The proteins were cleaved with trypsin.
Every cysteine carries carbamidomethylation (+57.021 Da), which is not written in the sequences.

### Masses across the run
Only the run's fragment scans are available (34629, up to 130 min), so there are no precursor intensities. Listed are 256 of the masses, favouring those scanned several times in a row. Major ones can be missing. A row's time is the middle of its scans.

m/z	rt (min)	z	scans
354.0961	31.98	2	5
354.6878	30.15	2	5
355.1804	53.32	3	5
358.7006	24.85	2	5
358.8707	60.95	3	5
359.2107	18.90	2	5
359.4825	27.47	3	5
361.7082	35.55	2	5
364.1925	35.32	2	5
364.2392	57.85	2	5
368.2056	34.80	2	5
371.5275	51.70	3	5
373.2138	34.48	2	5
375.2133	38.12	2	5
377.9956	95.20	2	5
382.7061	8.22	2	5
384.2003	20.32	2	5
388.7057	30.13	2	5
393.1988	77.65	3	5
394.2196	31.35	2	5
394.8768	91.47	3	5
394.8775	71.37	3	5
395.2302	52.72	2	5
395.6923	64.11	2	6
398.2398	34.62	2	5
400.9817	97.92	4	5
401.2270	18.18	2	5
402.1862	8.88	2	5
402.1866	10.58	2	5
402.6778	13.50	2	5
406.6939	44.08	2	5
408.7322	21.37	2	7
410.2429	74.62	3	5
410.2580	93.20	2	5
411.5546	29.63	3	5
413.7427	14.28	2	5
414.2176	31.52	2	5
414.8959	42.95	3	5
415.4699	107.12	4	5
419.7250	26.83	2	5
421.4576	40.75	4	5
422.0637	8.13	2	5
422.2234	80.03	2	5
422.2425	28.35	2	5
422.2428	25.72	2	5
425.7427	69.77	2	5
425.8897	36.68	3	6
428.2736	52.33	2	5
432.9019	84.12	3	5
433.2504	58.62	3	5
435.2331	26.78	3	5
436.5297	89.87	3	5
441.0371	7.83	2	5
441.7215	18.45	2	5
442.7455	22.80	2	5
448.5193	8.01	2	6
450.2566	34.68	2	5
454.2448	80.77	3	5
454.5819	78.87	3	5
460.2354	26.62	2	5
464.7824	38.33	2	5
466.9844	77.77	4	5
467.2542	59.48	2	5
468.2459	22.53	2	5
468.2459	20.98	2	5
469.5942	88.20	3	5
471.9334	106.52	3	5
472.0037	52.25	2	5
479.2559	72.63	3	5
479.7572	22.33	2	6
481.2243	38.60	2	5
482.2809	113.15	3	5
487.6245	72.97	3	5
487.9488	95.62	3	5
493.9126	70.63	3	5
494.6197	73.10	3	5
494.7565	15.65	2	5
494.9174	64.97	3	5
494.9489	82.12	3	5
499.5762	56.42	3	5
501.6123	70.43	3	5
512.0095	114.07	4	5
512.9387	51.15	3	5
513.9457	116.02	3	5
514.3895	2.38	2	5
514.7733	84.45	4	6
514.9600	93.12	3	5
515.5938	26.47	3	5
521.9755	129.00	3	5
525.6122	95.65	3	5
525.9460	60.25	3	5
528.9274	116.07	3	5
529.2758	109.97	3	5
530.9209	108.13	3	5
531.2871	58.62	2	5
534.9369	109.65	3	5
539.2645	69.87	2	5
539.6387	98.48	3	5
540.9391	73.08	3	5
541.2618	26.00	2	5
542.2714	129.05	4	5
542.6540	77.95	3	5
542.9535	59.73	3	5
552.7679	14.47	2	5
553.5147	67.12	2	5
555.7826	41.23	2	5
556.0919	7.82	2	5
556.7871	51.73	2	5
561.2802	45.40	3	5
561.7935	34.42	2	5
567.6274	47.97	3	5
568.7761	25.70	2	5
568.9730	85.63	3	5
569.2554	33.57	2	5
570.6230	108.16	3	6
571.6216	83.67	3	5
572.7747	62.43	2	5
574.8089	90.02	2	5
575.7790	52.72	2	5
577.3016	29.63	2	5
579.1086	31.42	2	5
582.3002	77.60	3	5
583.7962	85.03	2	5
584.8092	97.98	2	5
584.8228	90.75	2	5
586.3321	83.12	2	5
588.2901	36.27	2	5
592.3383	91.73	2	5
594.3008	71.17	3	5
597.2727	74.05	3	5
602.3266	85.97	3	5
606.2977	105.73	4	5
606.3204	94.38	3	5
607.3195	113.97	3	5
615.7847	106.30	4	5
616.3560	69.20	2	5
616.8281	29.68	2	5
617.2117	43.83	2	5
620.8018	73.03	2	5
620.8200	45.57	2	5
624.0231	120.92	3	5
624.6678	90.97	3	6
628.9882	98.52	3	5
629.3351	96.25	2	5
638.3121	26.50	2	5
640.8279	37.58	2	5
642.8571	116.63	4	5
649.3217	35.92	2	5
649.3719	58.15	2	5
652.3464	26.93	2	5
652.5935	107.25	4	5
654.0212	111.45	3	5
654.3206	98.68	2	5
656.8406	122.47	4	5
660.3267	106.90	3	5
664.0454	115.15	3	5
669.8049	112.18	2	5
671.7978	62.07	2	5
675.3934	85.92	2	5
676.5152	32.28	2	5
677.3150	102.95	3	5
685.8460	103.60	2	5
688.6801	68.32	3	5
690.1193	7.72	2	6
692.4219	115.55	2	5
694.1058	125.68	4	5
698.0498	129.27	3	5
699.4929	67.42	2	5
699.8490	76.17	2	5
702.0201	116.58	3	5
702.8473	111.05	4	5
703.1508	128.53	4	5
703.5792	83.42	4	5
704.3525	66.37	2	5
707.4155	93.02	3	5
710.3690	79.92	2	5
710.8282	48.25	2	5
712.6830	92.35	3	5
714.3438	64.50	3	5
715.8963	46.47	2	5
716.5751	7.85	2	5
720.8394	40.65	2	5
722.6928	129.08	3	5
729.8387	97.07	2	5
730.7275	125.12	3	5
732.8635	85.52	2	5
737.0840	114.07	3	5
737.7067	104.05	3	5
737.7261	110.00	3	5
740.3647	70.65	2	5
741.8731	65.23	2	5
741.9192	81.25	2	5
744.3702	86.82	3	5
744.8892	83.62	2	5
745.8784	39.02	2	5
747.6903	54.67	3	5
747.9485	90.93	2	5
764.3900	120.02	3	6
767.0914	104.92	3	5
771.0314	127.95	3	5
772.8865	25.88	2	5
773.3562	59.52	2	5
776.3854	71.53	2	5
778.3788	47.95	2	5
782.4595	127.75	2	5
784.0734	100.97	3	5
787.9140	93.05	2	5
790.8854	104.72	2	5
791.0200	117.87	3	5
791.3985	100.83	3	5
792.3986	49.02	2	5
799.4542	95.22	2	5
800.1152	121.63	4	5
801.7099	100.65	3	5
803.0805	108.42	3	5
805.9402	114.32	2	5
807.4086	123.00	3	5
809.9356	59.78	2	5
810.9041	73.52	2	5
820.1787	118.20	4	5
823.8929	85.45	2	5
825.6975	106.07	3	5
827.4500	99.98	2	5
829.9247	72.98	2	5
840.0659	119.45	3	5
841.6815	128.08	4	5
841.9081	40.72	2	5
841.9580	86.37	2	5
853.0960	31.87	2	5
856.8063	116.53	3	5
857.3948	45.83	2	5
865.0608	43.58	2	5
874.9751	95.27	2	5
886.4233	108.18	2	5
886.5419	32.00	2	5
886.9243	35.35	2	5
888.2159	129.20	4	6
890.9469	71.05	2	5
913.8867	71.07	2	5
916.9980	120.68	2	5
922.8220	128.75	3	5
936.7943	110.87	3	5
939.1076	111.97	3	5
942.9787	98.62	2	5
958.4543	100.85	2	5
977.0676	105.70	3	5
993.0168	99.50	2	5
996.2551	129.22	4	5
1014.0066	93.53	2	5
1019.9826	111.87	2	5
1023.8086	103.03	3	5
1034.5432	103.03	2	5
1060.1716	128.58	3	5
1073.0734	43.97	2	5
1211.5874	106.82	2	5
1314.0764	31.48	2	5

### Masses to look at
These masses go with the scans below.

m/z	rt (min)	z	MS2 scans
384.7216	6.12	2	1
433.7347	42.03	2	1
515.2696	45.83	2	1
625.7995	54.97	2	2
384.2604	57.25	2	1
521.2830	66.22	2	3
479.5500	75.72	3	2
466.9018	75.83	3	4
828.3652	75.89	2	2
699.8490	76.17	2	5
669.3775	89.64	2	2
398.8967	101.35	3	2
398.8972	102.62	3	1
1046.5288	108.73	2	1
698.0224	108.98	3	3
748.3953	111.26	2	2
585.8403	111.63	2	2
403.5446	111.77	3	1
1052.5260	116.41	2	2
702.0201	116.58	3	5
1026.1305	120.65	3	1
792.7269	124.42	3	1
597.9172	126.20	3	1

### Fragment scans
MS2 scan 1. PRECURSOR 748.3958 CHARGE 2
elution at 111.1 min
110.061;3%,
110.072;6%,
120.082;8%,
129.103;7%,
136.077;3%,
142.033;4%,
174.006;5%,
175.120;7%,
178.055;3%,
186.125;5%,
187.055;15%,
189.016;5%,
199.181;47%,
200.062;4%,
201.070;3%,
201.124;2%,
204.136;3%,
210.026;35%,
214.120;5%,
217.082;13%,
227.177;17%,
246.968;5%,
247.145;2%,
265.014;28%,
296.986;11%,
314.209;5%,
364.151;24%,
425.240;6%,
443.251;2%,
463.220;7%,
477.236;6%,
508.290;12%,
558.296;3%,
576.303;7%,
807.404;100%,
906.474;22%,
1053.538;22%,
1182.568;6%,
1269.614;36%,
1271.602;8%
Assigned peaks: 175.120: y1 +R, 508.290: y4 +FVS, 807.404: y7 +PSD, 906.474: y8 +V, 1053.538: y9 +F, 1269.614: y11 +SE, 227.177: b2 +LI, 314.209: b3 +S, 443.251: b4 +E, 425.240: b4-H2O, 199.181: a2, 201.124: IS internal, 217.082: SE internal, 247.145: FV internal, 364.151: SEF internal, 463.220: SEFV internal, 477.236: ISEF internal, 120.082: Imm-F
Proposed peptides: {"LISEFVPSDFVSR": 0.99}

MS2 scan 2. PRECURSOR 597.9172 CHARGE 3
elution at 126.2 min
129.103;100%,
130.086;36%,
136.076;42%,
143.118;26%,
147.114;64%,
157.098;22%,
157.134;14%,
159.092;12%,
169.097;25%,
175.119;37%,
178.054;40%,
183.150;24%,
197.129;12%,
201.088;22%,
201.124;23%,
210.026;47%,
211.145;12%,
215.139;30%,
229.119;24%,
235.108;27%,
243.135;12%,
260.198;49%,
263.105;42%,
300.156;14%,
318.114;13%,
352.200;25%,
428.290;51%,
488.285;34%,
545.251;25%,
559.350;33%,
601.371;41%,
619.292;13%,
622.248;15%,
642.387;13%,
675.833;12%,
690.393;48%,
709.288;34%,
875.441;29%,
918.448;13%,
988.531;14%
Assigned peaks: nothing assigned
Proposed peptides: unknown

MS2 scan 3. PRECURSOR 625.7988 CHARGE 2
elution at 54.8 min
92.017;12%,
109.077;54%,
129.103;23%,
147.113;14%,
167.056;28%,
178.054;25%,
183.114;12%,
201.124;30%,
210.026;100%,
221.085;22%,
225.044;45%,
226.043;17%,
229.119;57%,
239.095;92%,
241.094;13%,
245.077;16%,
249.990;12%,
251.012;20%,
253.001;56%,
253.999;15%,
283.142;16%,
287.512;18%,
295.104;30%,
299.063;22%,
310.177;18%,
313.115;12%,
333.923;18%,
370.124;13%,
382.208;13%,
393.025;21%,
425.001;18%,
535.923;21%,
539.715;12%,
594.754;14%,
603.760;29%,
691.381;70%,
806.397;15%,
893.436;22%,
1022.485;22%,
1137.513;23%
Assigned peaks: 147.113: y1 +K, 310.177: y2 +Y, 691.381: y6, 806.397: y7 +D, 893.436: y8 +S, 1022.485: y9 +E, 1137.513: y10 +D, 229.119: b2 +LD, 129.103: y1-H2O, 201.124: a2, 283.142: PNA internal, 382.208: PNAV internal
Proposed peptides: {"LDESDPNAVYK": 0.99}

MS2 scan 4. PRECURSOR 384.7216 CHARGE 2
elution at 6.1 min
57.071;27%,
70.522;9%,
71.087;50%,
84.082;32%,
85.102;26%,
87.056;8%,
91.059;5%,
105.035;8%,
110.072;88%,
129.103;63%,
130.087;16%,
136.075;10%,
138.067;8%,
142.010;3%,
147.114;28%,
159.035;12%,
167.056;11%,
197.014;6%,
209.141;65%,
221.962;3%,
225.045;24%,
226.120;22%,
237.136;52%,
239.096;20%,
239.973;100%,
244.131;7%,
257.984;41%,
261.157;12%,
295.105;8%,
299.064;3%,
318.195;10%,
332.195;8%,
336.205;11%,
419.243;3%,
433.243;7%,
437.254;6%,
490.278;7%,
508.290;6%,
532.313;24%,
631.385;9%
Assigned peaks: 147.114: y1 +K, 261.157: y2 +N, 332.195: y3 +A, 433.243: y4 +T, 532.313: y5 +V, 631.385: y6 +V, 237.136: b2 +HV, 336.205: b3 +V, 437.254: b4 +T, 508.290: b5 +A, 129.103: y1-H2O, 130.087: y1-NH3, 244.131: y2-NH3, 318.195: b3-H2O, 419.243: b4-H2O, 490.278: b5-H2O, 209.141: a2, 84.082: Imm-K-NH3, 87.056: Imm-N, 110.072: Imm-H
Proposed peptides: {"HVVTANK": 0.99}

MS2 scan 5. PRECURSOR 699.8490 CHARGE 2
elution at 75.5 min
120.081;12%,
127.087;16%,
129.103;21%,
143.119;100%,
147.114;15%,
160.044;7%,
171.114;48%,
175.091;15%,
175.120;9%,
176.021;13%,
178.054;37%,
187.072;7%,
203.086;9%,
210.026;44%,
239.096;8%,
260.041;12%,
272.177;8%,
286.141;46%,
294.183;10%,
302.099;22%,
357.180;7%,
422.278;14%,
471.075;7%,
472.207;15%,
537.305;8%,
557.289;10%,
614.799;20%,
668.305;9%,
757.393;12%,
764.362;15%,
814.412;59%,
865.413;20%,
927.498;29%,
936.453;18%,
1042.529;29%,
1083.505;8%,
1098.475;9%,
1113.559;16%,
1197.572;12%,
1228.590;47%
Assigned peaks: 147.114: y1 +K, 294.183: y2 +F, 422.278: y3 +K, 537.305: y4 +D, 757.393: y6 +GY, 814.412: y7 +G, 927.498: y8 +L, 1042.529: y9 +D, 1113.559: y10 +A, 557.289: y10 2+, 1228.590: y11 +D, 614.799: y11 2+, 171.114: b2 +AV, 286.141: b3 +D, 357.180: b4 +A, 472.207: b5 +D, 129.103: y1-H2O, 143.119: a2, 187.072: DA internal, 302.099: DAD internal, 120.081: Imm-F
Proposed peptides: {"AVDADLGGYDKFK": 0.99}

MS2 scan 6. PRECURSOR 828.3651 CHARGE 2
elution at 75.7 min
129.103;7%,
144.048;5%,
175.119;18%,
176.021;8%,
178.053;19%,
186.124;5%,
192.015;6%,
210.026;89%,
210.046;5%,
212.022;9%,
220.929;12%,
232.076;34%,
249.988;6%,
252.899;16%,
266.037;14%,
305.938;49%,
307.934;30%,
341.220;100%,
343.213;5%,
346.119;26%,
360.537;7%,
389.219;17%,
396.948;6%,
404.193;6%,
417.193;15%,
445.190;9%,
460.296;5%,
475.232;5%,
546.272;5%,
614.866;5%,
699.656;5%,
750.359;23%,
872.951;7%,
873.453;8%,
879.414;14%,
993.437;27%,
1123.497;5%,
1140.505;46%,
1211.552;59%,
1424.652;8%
Assigned peaks: 175.119: y1 +R, 404.193: y4 +GGD, 475.232: y5 +A, 546.272: y6 +A, 750.359: y8 +GF, 879.414: y9 +E, 993.437: y10 +N, 1140.505: y11 +F, 1211.552: y12 +A, 1424.652: y14 +NV, 232.076: b2 +AC, 346.119: b3 +N, 445.190: b4 +V, 1123.497: y11-NH3, 417.193: a4
Proposed peptides: {"ACNVAFNEGFAAGGDR": 0.99}

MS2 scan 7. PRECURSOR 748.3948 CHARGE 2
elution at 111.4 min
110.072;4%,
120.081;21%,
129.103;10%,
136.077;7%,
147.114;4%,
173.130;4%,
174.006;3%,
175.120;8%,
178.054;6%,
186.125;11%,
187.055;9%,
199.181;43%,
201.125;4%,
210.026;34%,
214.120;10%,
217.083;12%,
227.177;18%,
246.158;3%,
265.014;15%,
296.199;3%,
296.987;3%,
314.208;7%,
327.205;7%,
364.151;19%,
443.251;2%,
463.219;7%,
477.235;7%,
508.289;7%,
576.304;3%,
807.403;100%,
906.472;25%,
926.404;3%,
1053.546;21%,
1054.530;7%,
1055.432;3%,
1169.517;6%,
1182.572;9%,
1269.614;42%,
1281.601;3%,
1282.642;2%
The same precursor as scan 1 and at about the same time. Recurring here: that scan's b3, b4, y1, y4, y7, y8, y9 and y11.
Assigned peaks: 175.120: y1 +R, 508.289: y4 +FVS, 807.403: y7 +PSD, 906.472: y8 +V, 1053.546: y9 +F, 1182.572: y10 +E, 1269.614: y11 +S, 227.177: b2 +LI, 314.208: b3 +S, 443.251: b4 +E, 296.199: b3-H2O, 199.181: a2, 173.130: IS-CO internal, 201.125: IS internal, 217.083: SE internal, 364.151: SEF internal, 463.219: SEFV internal, 477.235: ISEF internal, 120.081: Imm-F
Proposed peptides: {"LISEFVPSDFVSR": 0.99}

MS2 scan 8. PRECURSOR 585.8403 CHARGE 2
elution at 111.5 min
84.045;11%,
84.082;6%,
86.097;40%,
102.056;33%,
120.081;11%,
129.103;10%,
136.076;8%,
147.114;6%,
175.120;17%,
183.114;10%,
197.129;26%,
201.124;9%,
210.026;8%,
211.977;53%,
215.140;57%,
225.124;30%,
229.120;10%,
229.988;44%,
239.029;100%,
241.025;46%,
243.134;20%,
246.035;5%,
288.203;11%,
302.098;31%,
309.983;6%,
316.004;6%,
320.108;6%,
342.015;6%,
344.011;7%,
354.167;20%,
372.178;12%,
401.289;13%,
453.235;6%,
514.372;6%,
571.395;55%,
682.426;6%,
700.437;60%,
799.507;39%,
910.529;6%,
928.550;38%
Assigned peaks: 175.120: y1 +R, 288.203: y2 +L, 401.289: y3 +L, 514.372: y4 +L, 571.395: y5 +G, 700.437: y6 +E, 799.507: y7 +V, 928.550: y8 +E, 243.134: b2 +EL, 372.178: b3 +E, 682.426: y6-H2O, 225.124: b2-H2O, 354.167: b3-H2O, 453.235: b4-H2O, 102.056: a1, 215.140: a2, 201.124: EV-CO internal, 229.120: EV internal, 84.045: Imm-E-H2O, 86.097: Imm-L/I
Proposed peptides: {"ELEVEGLLLR": 0.99}

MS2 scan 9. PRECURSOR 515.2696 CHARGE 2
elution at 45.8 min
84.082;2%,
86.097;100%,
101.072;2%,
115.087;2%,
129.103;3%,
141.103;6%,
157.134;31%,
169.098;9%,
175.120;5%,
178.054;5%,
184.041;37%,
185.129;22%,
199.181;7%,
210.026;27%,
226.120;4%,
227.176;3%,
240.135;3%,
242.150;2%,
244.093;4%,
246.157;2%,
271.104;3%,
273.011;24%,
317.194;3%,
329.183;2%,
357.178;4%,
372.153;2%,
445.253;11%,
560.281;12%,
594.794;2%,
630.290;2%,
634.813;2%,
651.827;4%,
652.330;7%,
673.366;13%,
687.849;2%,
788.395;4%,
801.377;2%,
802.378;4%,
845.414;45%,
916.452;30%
Assigned peaks: 175.120: y1 +R, 246.157: y2 +A, 317.194: y3 +A, 445.253: y4 +Q, 560.281: y5 +D, 673.366: y6 +L, 788.395: y7 +D, 845.414: y8 +G, 916.452: y9 +A, 185.129: b2 +IA, 242.150: b3 +G, 357.178: b4 +D, 157.134: a2, 329.183: a4, 244.093: DQ internal, 86.097: Imm-L/I, 101.072: Imm-Q
Proposed peptides: {"IAGDLDQAAR": 0.99}

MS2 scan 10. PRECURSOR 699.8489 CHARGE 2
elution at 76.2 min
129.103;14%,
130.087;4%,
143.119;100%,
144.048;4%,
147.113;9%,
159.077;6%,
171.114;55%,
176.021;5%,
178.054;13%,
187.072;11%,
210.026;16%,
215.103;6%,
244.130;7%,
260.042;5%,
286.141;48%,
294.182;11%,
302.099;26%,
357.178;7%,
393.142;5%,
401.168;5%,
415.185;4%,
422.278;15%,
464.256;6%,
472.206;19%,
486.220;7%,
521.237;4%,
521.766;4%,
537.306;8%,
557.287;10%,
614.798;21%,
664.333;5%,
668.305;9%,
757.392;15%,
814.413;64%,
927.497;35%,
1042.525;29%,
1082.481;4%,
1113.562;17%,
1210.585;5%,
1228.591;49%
Same precursor as scan 5. Shared peaks include scan 5's y6, y7, y8, y9, y10, y10 2+, y11 and y11 2+.
Assigned peaks: 147.113: y1 +K, 294.182: y2 +F, 422.278: y3 +K, 537.306: y4 +D, 757.392: y6 +GY, 814.413: y7 +G, 927.497: y8 +L, 464.256: y8 2+, 1042.525: y9 +D, 521.766: y9 2+, 1113.562: y10 +A, 557.287: y10 2+, 1228.591: y11 +D, 614.798: y11 2+, 664.333: y12 2+ +V, 171.114: b2 +AV, 286.141: b3 +D, 357.178: b4 +A, 472.206: b5 +D, 129.103: y1-H2O, 130.087: y1-NH3, 1210.585: y11-H2O, 143.119: a2, 159.077: DA-CO internal, 187.072: DA internal, 215.103: VD internal, 244.130: DK internal, 302.099: DAD internal, 393.142: GGYD internal, 401.168: VDAD internal, 415.185: DADL internal
Proposed peptides: {"AVDADLGGYDKFK": 0.99}

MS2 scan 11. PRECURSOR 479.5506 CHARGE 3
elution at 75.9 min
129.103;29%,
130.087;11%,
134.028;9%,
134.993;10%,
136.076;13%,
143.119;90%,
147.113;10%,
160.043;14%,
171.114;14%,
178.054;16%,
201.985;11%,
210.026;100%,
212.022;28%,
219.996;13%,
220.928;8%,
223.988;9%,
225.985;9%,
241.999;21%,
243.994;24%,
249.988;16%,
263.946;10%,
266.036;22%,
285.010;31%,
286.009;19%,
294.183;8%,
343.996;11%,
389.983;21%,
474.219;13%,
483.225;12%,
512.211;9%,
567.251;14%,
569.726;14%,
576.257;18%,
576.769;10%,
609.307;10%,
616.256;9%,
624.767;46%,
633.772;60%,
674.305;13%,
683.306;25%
Compared with scan 5, the neutral mass is about 37.95 Da heavier. Recurring here: scan 5's b2, y1 and y2. Moved by the same mass, divided by the ion's charge: scan 5's y10 2+ to 576.257, y11 2+ to 633.772.
Assigned peaks: 147.113: y1 +K, 294.183: y2 +F, 483.225: y8 2+, 576.257: y10 2+ +AD, 633.772: y11 2+ +D, 683.306: y12 2+ +V, 171.114: b2 +AV, 129.103: y1-H2O, 130.087: y1-NH3, 474.219: y8-H2O 2+, 567.251: y10-H2O 2+, 624.767: y11-H2O 2+, 674.305: y12-H2O 2+, 143.119: a2, 136.076: Imm-Y
Proposed peptides: {"AVDADLGGYDKFK plus a calcium ion in place of two protons (+37.947 Da), site not determined": 0.90}

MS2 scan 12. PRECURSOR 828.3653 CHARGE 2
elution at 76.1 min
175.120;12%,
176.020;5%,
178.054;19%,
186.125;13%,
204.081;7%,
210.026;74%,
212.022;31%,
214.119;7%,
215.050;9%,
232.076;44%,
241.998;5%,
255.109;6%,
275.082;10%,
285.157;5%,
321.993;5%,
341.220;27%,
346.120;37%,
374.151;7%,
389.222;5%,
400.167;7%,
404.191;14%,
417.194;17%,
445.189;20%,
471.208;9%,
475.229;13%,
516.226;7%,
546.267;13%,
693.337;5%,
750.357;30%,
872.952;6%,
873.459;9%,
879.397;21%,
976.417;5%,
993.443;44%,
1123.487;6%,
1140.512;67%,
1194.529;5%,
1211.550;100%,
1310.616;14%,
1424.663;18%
The same precursor as scan 6 and at about the same time. The peaks in common include that scan's y5, y6, y8, y9, y10, y11, y12 and y14.
Assigned peaks: 175.120: y1 +R, 404.191: y4 +GGD, 475.229: y5 +A, 546.267: y6 +A, 693.337: y7 +F, 750.357: y8 +G, 879.397: y9 +E, 993.443: y10 +N, 1140.512: y11 +F, 1211.550: y12 +A, 1310.616: y13 +V, 1424.663: y14 +N, 232.076: b2 +AC, 346.120: b3 +N, 445.189: b4 +V, 516.226: b5 +A, 976.417: y10-NH3, 1123.487: y11-NH3, 1194.529: y12-NH3, 204.081: a2, 417.194: a4, 186.125: NV-CO internal, 214.119: NV internal, 275.082: CN internal, 285.157: NVA internal, 374.151: CNV internal
Proposed peptides: {"ACNVAFNEGFAAGGDR": 0.99}

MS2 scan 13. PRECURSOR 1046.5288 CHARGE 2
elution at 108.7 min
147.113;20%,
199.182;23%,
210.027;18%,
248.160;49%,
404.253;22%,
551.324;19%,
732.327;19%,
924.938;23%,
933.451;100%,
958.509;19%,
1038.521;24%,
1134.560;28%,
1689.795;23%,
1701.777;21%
Assigned peaks: 147.113: y1 +K, 248.160: y2 +T, 404.253: y4 +GV, 551.324: y5 +F, 1134.560: y10, 933.451: y16 2+, 958.509: b8, 924.938: y16-NH3 2+, 1038.521: b9-NH3, 199.182: a2
Proposed peptides: {"LLPAEYRDPEGNWFGVTK": 0.90}

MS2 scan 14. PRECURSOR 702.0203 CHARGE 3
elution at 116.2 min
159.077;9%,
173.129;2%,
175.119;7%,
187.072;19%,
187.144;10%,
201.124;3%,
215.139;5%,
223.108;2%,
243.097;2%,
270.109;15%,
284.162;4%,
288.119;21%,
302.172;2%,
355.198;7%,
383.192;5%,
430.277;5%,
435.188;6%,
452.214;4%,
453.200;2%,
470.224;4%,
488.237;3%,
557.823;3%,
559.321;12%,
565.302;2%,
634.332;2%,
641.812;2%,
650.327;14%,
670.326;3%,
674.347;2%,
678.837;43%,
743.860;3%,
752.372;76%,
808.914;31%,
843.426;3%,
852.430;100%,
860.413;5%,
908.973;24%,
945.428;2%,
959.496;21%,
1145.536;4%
Assigned peaks: 175.119: y1 +R, 430.277: y4 +ALA, 559.321: y5 +E, 674.347: y6 +D, 860.413: y8 +GE, 650.327: y11 2+ +PWR, 678.837: y12 2+ +G, 752.372: y13 2+ +F, 808.914: y14 2+ +I, 852.430: y15 2+ +S, 908.973: y16 2+ +L, 959.496: y17 2+ +T, 187.072: b2 +GE, 288.119: b3 +T, 488.237: b5 +LS, 641.812: y11-NH3 2+, 670.326: y12-NH3 2+, 743.860: y13-NH3 2+, 843.426: y15-H2O 2+, 270.109: b3-H2O, 383.192: b4-H2O, 470.224: b5-H2O, 159.077: a2, 173.129: LS-CO internal, 187.144: TL-CO internal, 201.124: LS internal, 215.139: TL internal, 284.162: TLS-H2O internal, 302.172: TLS internal
Proposed peptides: {"GETLSIFGPWRGEDEALAR": 0.99}

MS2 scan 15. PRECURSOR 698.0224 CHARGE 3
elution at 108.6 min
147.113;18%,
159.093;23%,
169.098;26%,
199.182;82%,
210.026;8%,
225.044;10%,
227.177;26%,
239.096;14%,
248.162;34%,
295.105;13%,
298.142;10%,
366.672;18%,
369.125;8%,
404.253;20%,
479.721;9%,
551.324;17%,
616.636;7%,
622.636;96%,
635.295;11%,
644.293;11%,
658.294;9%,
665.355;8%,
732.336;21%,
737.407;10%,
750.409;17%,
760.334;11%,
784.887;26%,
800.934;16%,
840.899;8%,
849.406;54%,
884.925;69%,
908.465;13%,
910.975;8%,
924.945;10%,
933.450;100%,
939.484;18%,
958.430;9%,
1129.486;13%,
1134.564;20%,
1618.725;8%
The same neutral mass as scan 13, at another charge and at about the same time. Shared peaks include that scan's y1, y2, y4, y5, y10 and y16 2+.
Assigned peaks: 147.113: y1 +K, 248.162: y2 +T, 404.253: y4 +GV, 551.324: y5 +F, 737.407: y6 +W, 908.465: y8 +GN, 1134.564: y10 +PE, 784.887: y13 2+ +YRD, 849.406: y14 2+ +E, 884.925: y15 2+ +A, 933.450: y16 2+ +P, 622.636: y16 3+, 227.177: b2 +LL, 840.899: y14-NH3 2+, 924.945: y16-NH3 2+, 199.182: a2, 169.098: PA internal, 298.142: PAE internal, 732.336: PAEYRD internal, 159.093: Imm-W
Proposed peptides: {"LLPAEYRDPEGNWFGVTK": 0.99}

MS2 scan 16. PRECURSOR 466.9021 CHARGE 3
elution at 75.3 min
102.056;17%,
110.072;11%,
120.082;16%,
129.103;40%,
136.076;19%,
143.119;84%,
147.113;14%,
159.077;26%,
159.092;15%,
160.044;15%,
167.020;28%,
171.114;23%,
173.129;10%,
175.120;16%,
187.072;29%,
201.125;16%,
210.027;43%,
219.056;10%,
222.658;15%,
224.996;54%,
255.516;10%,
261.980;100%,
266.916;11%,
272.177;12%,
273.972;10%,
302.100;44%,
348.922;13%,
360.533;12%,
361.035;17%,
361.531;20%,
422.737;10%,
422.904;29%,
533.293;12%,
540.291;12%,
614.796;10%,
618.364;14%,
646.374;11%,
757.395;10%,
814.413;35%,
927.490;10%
The same neutral mass as scan 5, at another charge and at about the same time. The peaks in common include scan 5's b2, y1, y6, y7, y8 and y11 2+.
Assigned peaks: 147.113: y1 +K, 757.395: y6, 814.413: y7 +G, 927.490: y8 +L, 614.796: y11 2+ +DAD, 171.114: b2 +AV, 129.103: y1-H2O, 143.119: a2, 302.100: DAD internal, 120.082: Imm-F, 136.076: Imm-Y
Proposed peptides: {"AVDADLGGYDKFK": 0.90}

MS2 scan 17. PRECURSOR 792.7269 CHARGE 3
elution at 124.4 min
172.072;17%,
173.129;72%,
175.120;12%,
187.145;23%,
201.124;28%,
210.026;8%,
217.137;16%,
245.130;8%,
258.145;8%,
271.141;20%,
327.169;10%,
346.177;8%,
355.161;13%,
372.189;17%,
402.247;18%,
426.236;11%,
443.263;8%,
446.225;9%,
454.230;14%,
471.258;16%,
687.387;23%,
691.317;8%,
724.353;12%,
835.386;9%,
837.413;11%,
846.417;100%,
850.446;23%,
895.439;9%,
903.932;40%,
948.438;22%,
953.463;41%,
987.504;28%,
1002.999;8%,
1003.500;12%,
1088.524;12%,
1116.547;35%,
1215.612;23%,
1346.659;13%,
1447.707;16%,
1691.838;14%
Assigned peaks: 175.120: y1 +R, 402.247: y3 +QV, 687.387: y6 +GLD, 850.446: y7 +Y, 987.504: y8 +H, 1116.547: y9 +E, 1215.612: y10 +V, 1346.659: y11 +M, 1447.707: y12 +T, 724.353: y12 2+, 1691.838: y14 +PF, 846.417: y14 2+, 903.932: y15 2+ +D, 953.463: y16 2+ +V, 1002.999: y17 2+ +V, 1088.524: y19 2+ +GN, 201.124: b2 +SL, 258.145: b3 +G, 372.189: b4 +N, 471.258: b5 +V, 837.413: y14-H2O 2+, 355.161: b4-NH3, 454.230: b5-NH3, 173.129: a2, 443.263: a5, 172.072: GN internal, 245.130: PF internal, 271.141: GNV internal, 346.177: PFT internal, 1003.500: y17 2+ isotope
Proposed peptides: {"SLGNVVDPFTMVEHYGLDQVR": 0.99}

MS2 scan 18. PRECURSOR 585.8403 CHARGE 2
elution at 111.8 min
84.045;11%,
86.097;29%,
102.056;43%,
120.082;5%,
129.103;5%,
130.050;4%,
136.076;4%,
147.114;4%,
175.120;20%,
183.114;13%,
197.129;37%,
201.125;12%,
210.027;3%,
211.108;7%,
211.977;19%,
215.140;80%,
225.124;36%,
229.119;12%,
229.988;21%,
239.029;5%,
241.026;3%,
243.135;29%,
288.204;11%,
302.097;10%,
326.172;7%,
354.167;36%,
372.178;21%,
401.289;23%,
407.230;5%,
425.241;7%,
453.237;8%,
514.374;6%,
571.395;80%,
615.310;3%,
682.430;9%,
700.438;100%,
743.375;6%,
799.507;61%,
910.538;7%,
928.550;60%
The same precursor as scan 8 and at about the same time. Shared peaks include that scan's y1, y2, y3, y4, y5, y6, y7 and y8.
Assigned peaks: 175.120: y1 +R, 288.204: y2 +L, 401.289: y3 +L, 514.374: y4 +L, 571.395: y5 +G, 700.438: y6 +E, 799.507: y7 +V, 928.550: y8 +E, 243.135: b2 +EL, 372.178: b3 +E, 682.430: y6-H2O, 910.538: y8-H2O, 225.124: b2-H2O, 354.167: b3-H2O, 453.237: b4-H2O, 102.056: a1, 215.140: a2, 201.125: EV-CO internal, 211.108: EV-H2O internal, 229.119: EV internal, 84.045: Imm-E-H2O, 86.097: Imm-L/I
Proposed peptides: {"ELEVEGLLLR": 0.99}

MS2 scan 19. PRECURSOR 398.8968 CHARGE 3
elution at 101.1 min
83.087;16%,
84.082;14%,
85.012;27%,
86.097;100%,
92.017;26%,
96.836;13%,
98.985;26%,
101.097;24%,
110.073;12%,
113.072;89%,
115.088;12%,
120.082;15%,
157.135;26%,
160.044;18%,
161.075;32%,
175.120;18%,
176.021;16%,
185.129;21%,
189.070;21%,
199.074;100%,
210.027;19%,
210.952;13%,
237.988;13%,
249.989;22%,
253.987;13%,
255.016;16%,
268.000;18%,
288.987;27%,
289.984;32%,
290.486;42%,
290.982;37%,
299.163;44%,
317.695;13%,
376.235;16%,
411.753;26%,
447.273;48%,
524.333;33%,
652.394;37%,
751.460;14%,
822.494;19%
Assigned peaks: 175.120: y1 +R, 524.333: y4 +HLV, 652.394: y5 +Q, 751.460: y6 +V, 376.235: y6 2+, 822.494: y7 +A, 411.753: y7 2+, 447.273: y8 2+ +A, 189.070: b2 +GM, 161.075: a2, 86.097: Imm-L/I, 110.073: Imm-H
Proposed peptides: {"GMIAAVQHLVR": 0.99}

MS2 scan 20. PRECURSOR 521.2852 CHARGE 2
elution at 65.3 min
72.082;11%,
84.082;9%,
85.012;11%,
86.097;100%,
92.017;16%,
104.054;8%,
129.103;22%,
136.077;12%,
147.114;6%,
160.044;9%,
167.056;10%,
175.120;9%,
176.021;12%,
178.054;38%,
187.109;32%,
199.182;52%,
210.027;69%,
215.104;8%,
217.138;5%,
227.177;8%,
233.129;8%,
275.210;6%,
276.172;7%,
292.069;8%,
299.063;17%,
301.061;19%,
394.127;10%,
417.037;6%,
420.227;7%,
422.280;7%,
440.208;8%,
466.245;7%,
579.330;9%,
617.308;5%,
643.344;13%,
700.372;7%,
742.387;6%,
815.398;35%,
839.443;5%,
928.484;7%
Assigned peaks: 147.114: y1 +K, 275.210: y2 +K, 422.280: y3 +F, 700.372: y5 +YD, 815.398: y6 +D, 928.484: y7 +I, 227.177: b2 +LI, 129.103: y1-H2O, 199.182: a2, 394.127: DYD internal, 84.082: Imm-K-NH3, 86.097: Imm-L/I, 136.077: Imm-Y
Proposed peptides: {"LIDYDFKK": 0.99}

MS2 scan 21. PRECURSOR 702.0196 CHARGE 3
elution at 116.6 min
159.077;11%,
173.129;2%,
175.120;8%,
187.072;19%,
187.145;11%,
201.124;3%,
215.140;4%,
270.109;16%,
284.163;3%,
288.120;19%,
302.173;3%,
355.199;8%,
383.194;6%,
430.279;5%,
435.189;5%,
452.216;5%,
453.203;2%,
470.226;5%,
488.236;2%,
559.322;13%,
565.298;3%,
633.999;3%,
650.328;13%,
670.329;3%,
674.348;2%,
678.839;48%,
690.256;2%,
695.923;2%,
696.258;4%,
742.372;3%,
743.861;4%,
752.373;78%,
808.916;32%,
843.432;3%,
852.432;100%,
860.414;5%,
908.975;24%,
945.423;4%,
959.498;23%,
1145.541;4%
The same precursor as scan 14 and at about the same time. The peaks in common include scan 14's y8, y11 2+, y12 2+, y13 2+, y14 2+, y15 2+, y16 2+ and y17 2+.
Assigned peaks: 175.120: y1 +R, 430.279: y4 +ALA, 559.322: y5 +E, 674.348: y6 +D, 860.414: y8 +GE, 650.328: y11 2+ +PWR, 678.839: y12 2+ +G, 752.373: y13 2+ +F, 808.916: y14 2+ +I, 852.432: y15 2+ +S, 908.975: y16 2+ +L, 959.498: y17 2+ +T, 187.072: b2 +GE, 288.120: b3 +T, 488.236: b5 +LS, 670.329: y12-NH3 2+, 743.861: y13-NH3 2+, 843.432: y15-H2O 2+, 270.109: b3-H2O, 383.194: b4-H2O, 470.226: b5-H2O, 159.077: a2, 173.129: LS-CO internal, 187.145: TL-CO internal, 201.124: LS internal, 215.140: TL internal, 284.163: TLS-H2O internal, 302.173: TLS internal
Proposed peptides: {"GETLSIFGPWRGEDEALAR": 0.99}

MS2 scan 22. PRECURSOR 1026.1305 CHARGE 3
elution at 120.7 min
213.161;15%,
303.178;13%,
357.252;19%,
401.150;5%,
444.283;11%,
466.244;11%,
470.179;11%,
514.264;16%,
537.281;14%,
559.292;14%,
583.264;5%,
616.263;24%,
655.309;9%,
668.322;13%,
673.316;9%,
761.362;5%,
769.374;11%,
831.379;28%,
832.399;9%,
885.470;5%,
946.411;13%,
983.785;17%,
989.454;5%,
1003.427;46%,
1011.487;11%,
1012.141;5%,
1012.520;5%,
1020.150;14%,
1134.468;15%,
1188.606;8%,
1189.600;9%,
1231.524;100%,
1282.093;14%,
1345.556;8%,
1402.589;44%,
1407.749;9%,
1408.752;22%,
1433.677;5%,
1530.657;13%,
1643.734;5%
Assigned peaks: 303.178: y2 +QR, 466.244: y3 +Y, 537.281: y4 +A, 668.322: y5 +M, 831.379: y6 +Y, 946.411: y7 +D, 1003.427: y8 +G, 1134.468: y9 +M, 1231.524: y10 +P, 616.263: y10 2+, 1345.556: y11 +N, 1402.589: y12 +G, 1530.657: y13 +Q, 1643.734: y14 +L, 673.316: b7, 885.470: b9 +LV, 1433.677: b14, 655.309: b7-H2O, 769.374: b8-NH3, 213.161: LV internal, 401.150: PMGD internal
Proposed peptides: {"AEASNSILVDNGDFLQGNPMGDYMAYQR": 0.99}

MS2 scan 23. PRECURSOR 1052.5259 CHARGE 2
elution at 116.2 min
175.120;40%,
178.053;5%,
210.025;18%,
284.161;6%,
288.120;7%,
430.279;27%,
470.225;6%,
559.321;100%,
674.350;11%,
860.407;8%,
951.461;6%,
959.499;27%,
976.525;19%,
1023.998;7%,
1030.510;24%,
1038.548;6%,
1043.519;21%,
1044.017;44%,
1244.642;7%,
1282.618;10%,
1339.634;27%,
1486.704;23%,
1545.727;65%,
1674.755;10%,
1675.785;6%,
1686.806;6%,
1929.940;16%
The same neutral mass as scan 21, in a different charge state and at about the same time. Shared peaks include scan 21's b3, y1, y4, y5, y6, y8 and y17 2+.
Assigned peaks: 175.120: y1 +R, 430.279: y4 +ALA, 559.321: y5 +E, 674.350: y6 +D, 860.407: y8 +GE, 959.499: y17 2+, 288.120: b3 +GET, 1244.642: b11, 1545.727: b14 +GED, 1929.940: b18, 1282.618: y11-NH3, 1339.634: y12-NH3, 1486.704: y13-NH3, 1686.806: y15-NH3, 470.225: b5-H2O, 1043.519: precursor-H2O 2+, 1044.017: precursor-NH3 2+
Proposed peptides: {"GETLSIFGPWRGEDEALAR": 0.90}

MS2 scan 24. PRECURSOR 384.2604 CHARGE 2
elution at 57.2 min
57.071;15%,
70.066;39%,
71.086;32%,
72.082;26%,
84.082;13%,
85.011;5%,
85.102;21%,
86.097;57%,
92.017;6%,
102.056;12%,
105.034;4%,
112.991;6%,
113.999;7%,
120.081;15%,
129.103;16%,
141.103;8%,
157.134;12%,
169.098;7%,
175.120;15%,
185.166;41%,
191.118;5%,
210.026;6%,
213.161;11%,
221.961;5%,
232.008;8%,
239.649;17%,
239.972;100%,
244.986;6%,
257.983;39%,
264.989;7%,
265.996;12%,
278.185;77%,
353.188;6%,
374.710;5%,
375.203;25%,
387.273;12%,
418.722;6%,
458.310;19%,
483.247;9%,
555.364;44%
Assigned peaks: 175.120: y1 +R, 387.273: y3 +LV, 458.310: y4 +A, 555.364: y5 +P, 278.185: y5 2+, 213.161: b2 +LV, 185.166: a2, 141.103: PA-CO internal, 169.098: PA internal, 70.066: Imm-P, 72.082: Imm-V, 86.097: Imm-L/I
Proposed peptides: {"LVPALVR": 0.90}

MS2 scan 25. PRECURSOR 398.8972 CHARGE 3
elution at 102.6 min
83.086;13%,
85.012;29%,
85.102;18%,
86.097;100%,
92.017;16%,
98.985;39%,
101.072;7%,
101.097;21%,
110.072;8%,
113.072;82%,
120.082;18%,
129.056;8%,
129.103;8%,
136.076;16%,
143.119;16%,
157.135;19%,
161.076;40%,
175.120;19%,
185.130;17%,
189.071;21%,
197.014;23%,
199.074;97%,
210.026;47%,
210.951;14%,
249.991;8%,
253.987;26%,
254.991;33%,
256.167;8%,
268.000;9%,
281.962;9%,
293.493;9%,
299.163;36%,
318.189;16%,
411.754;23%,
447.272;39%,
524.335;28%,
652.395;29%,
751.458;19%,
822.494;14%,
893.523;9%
Same precursor as scan 19. Shared peaks include that scan's b2, y1, y4, y5, y6, y7, y7 2+ and y8 2+.
Assigned peaks: 175.120: y1 +R, 524.335: y4 +HLV, 652.395: y5 +Q, 751.458: y6 +V, 822.494: y7 +A, 411.754: y7 2+, 447.272: y8 2+ +A, 189.071: b2 +GM, 318.189: y5-NH3 2+, 161.076: a2, 256.167: IAA internal, 86.097: Imm-L/I, 101.072: Imm-Q, 110.072: Imm-H
Proposed peptides: {"GMIAAVQHLVR": 0.99}

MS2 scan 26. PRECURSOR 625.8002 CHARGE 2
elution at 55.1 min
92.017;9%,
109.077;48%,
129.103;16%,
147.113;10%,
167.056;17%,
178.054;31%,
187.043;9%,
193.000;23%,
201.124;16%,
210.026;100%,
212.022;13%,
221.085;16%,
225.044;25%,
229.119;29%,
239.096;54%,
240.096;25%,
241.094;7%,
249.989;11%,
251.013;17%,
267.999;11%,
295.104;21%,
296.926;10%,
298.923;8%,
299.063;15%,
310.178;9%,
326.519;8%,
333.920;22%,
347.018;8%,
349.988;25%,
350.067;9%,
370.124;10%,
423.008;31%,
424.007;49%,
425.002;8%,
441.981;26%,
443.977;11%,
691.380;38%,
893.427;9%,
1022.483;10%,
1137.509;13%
The same precursor as scan 3 and at about the same time. Recurring here: that scan's b2, y1, y2, y6, y9 and y10.
Assigned peaks: 147.113: y1 +K, 310.178: y2 +Y, 691.380: y6, 1022.483: y9 +ESD, 1137.509: y10 +D, 229.119: b2 +LD, 129.103: y1-H2O, 201.124: a2
Proposed peptides: {"LDESDPNAVYK": 0.99}

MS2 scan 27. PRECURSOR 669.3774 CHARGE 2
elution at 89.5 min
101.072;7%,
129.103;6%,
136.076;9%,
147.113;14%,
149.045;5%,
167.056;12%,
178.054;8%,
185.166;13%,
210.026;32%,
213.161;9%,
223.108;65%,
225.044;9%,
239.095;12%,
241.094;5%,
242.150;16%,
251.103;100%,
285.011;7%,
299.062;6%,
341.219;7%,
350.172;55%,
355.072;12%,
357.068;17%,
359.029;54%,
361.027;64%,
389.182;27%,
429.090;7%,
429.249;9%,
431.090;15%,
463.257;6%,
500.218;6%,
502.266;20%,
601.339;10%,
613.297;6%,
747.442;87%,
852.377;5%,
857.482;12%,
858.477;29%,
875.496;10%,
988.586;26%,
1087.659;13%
Assigned peaks: 147.113: y1 +K, 747.442: y6, 875.496: y7 +Q, 988.586: y8 +L, 1087.659: y9 +V, 251.103: b2 +SY, 350.172: b3 +V, 463.257: b4 +L, 129.103: y1-H2O, 858.477: y7-NH3, 223.108: a2, 185.166: VL-CO internal, 213.161: VL internal, 242.150: LQ internal, 341.219: VLQ internal, 389.182: QPY internal, 502.266: LQPY internal, 601.339: PYQLV internal, 101.072: Imm-Q, 136.076: Imm-Y
Proposed peptides: {"SYVLQPYQLVK": 0.99}

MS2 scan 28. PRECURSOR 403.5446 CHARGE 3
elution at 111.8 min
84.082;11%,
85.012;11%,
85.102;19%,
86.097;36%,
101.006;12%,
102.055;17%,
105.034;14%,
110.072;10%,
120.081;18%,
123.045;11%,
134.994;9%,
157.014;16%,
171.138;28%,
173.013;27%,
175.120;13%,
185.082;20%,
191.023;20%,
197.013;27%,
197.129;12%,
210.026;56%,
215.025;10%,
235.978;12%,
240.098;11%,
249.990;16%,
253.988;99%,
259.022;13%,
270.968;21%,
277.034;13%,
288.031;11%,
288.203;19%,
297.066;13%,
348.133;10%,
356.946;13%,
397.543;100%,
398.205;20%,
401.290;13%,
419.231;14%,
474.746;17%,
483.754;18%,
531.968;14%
Compared with scan 8, the neutral mass is about 37.95 Da heavier. Recurring here: that scan's y1, y2 and y3.
Assigned peaks: 175.120: y1 +R, 288.203: y2 +L, 401.290: y3 +L, 419.231: y7 2+, 483.754: y8 2+ +E, 474.746: y8-H2O 2+, 102.055: a1, 397.543: precursor-H2O 3+, 86.097: Imm-L/I
Proposed peptides: {"ELEVEGLLLR plus a calcium ion in place of two protons (+37.947 Da), site not determined": 0.50}

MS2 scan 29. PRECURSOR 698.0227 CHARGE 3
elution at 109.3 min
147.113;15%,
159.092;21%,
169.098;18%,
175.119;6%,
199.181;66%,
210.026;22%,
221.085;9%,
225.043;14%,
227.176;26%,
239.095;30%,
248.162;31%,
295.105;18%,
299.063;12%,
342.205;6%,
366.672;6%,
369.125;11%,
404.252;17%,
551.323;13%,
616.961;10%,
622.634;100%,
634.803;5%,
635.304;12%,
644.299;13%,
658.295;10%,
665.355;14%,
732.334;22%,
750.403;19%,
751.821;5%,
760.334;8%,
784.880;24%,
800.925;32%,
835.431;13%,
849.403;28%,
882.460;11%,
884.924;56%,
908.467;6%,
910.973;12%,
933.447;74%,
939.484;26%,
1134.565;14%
The same precursor as scan 15. Recurring here: that scan's y5, y8, y10, y13 2+, y14 2+, y15 2+, y16 2+ and y16 3+.
Assigned peaks: 147.113: y1 +K, 248.162: y2 +T, 404.252: y4 +GV, 551.323: y5 +F, 908.467: y8 +GNW, 1134.565: y10 +PE, 784.880: y13 2+ +YRD, 849.403: y14 2+ +E, 884.924: y15 2+ +A, 933.447: y16 2+ +P, 622.634: y16 3+, 227.176: b2 +LL, 199.181: a2, 169.098: PA internal, 732.334: PAEYRD internal, 159.092: Imm-W
Proposed peptides: {"LLPAEYRDPEGNWFGVTK": 0.99}

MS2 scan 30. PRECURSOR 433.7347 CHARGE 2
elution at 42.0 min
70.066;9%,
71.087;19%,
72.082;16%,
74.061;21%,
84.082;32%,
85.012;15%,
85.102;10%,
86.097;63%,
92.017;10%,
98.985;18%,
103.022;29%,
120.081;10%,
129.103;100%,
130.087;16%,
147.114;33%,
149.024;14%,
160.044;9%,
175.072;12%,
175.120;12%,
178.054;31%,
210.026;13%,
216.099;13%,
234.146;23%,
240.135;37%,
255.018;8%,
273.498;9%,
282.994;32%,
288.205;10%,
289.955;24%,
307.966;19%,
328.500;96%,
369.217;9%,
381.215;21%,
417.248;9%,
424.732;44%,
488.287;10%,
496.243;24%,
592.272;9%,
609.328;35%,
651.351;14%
Assigned peaks: 147.114: y1 +K, 234.146: y2 +S, 381.215: y3 +F, 496.243: y4 +D, 609.328: y5 +I, 369.217: y6 2+ +K, 129.103: y1-H2O, 130.087: y1-NH3, 240.135: b2-H2O, 424.732: precursor-H2O 2+, 84.082: Imm-K-NH3, 86.097: Imm-L/I, 120.081: Imm-F
Proposed peptides: {"EKIDFSK": 0.99}

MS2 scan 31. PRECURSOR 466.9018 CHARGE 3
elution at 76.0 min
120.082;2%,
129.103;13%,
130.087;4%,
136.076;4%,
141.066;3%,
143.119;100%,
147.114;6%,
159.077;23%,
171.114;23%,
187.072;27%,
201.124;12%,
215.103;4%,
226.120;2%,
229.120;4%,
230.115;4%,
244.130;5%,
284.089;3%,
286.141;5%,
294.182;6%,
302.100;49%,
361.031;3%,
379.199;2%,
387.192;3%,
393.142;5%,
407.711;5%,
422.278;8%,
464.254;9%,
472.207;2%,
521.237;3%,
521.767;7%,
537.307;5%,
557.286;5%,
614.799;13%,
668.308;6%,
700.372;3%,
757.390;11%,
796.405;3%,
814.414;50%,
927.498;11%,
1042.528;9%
Same neutral mass as scan 5, in a different charge state. Shared peaks include that scan's y3, y4, y6, y7, y8, y9, y10 2+ and y11 2+.
Assigned peaks: 147.114: y1 +K, 294.182: y2 +F, 422.278: y3 +K, 537.307: y4 +D, 700.372: y5 +Y, 757.390: y6 +G, 379.199: y6 2+, 814.414: y7 +G, 407.711: y7 2+, 927.498: y8 +L, 464.254: y8 2+, 1042.528: y9 +D, 521.767: y9 2+, 557.286: y10 2+ +A, 614.799: y11 2+ +D, 171.114: b2 +AV, 286.141: b3 +D, 472.207: b5 +AD, 129.103: y1-H2O, 130.087: y1-NH3, 796.405: y7-H2O, 143.119: a2, 159.077: DA-CO internal, 187.072: DA internal, 201.124: DL-CO internal, 215.103: VD internal, 229.120: DL internal, 244.130: DK internal, 302.100: DAD internal, 393.142: GGYD internal, 120.082: Imm-F, 136.076: Imm-Y
Proposed peptides: {"AVDADLGGYDKFK": 0.99}

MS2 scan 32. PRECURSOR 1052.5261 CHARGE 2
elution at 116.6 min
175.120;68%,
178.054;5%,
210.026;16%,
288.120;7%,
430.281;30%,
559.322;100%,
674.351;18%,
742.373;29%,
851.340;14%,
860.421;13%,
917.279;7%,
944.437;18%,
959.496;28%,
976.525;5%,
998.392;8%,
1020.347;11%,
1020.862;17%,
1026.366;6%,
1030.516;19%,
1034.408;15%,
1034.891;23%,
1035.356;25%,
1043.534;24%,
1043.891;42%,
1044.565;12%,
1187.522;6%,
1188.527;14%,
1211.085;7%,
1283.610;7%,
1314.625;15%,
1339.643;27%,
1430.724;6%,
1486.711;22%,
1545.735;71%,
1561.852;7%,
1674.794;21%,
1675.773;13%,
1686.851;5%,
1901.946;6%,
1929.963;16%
Same precursor as scan 23 and at about the same time. The peaks in common include that scan's b14, b18, y1, y4, y5, y6, y8 and y17 2+.
Assigned peaks: 175.120: y1 +R, 430.281: y4 +ALA, 559.322: y5 +E, 674.351: y6 +D, 860.421: y8 +GE, 959.496: y17 2+, 288.120: b3 +GET, 1430.724: b13, 1545.735: b14 +D, 1674.794: b15 +E, 1929.963: b18 +ALA, 1339.643: y12-NH3, 1486.711: y13-NH3, 1686.851: y15-NH3, 1901.946: a18, 1043.534: precursor-H2O 2+
Proposed peptides: {"GETLSIFGPWRGEDEALAR": 0.90}

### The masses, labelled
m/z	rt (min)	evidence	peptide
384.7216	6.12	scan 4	HVVTANK
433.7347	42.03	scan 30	EKIDFSK
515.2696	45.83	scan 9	IAGDLDQAAR
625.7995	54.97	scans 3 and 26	LDESDPNAVYK
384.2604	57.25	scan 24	LVPALVR
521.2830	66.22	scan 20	LIDYDFKK
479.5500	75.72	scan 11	AVDADLGGYDKFK with a calcium ion in place of two protons (+37.947 Da); the site is not settled
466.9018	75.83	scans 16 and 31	AVDADLGGYDKFK
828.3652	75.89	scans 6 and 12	ACNVAFNEGFAAGGDR
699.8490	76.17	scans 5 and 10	AVDADLGGYDKFK
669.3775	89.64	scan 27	SYVLQPYQLVK
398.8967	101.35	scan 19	GMIAAVQHLVR
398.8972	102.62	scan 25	GMIAAVQHLVR
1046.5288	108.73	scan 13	LLPAEYRDPEGNWFGVTK
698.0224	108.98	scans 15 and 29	LLPAEYRDPEGNWFGVTK
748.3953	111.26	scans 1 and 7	LISEFVPSDFVSR
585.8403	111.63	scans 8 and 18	ELEVEGLLLR
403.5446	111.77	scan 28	ELEVEGLLLR, carrying a calcium ion in place of two protons (+37.947 Da) at an undetermined site (uncertain)
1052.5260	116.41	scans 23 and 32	GETLSIFGPWRGEDEALAR
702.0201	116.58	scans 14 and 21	GETLSIFGPWRGEDEALAR
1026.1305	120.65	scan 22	AEASNSILVDNGDFLQGNPMGDYMAYQR
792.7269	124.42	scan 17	SLGNVVDPFTMVEHYGLDQVR
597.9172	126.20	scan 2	unlabelled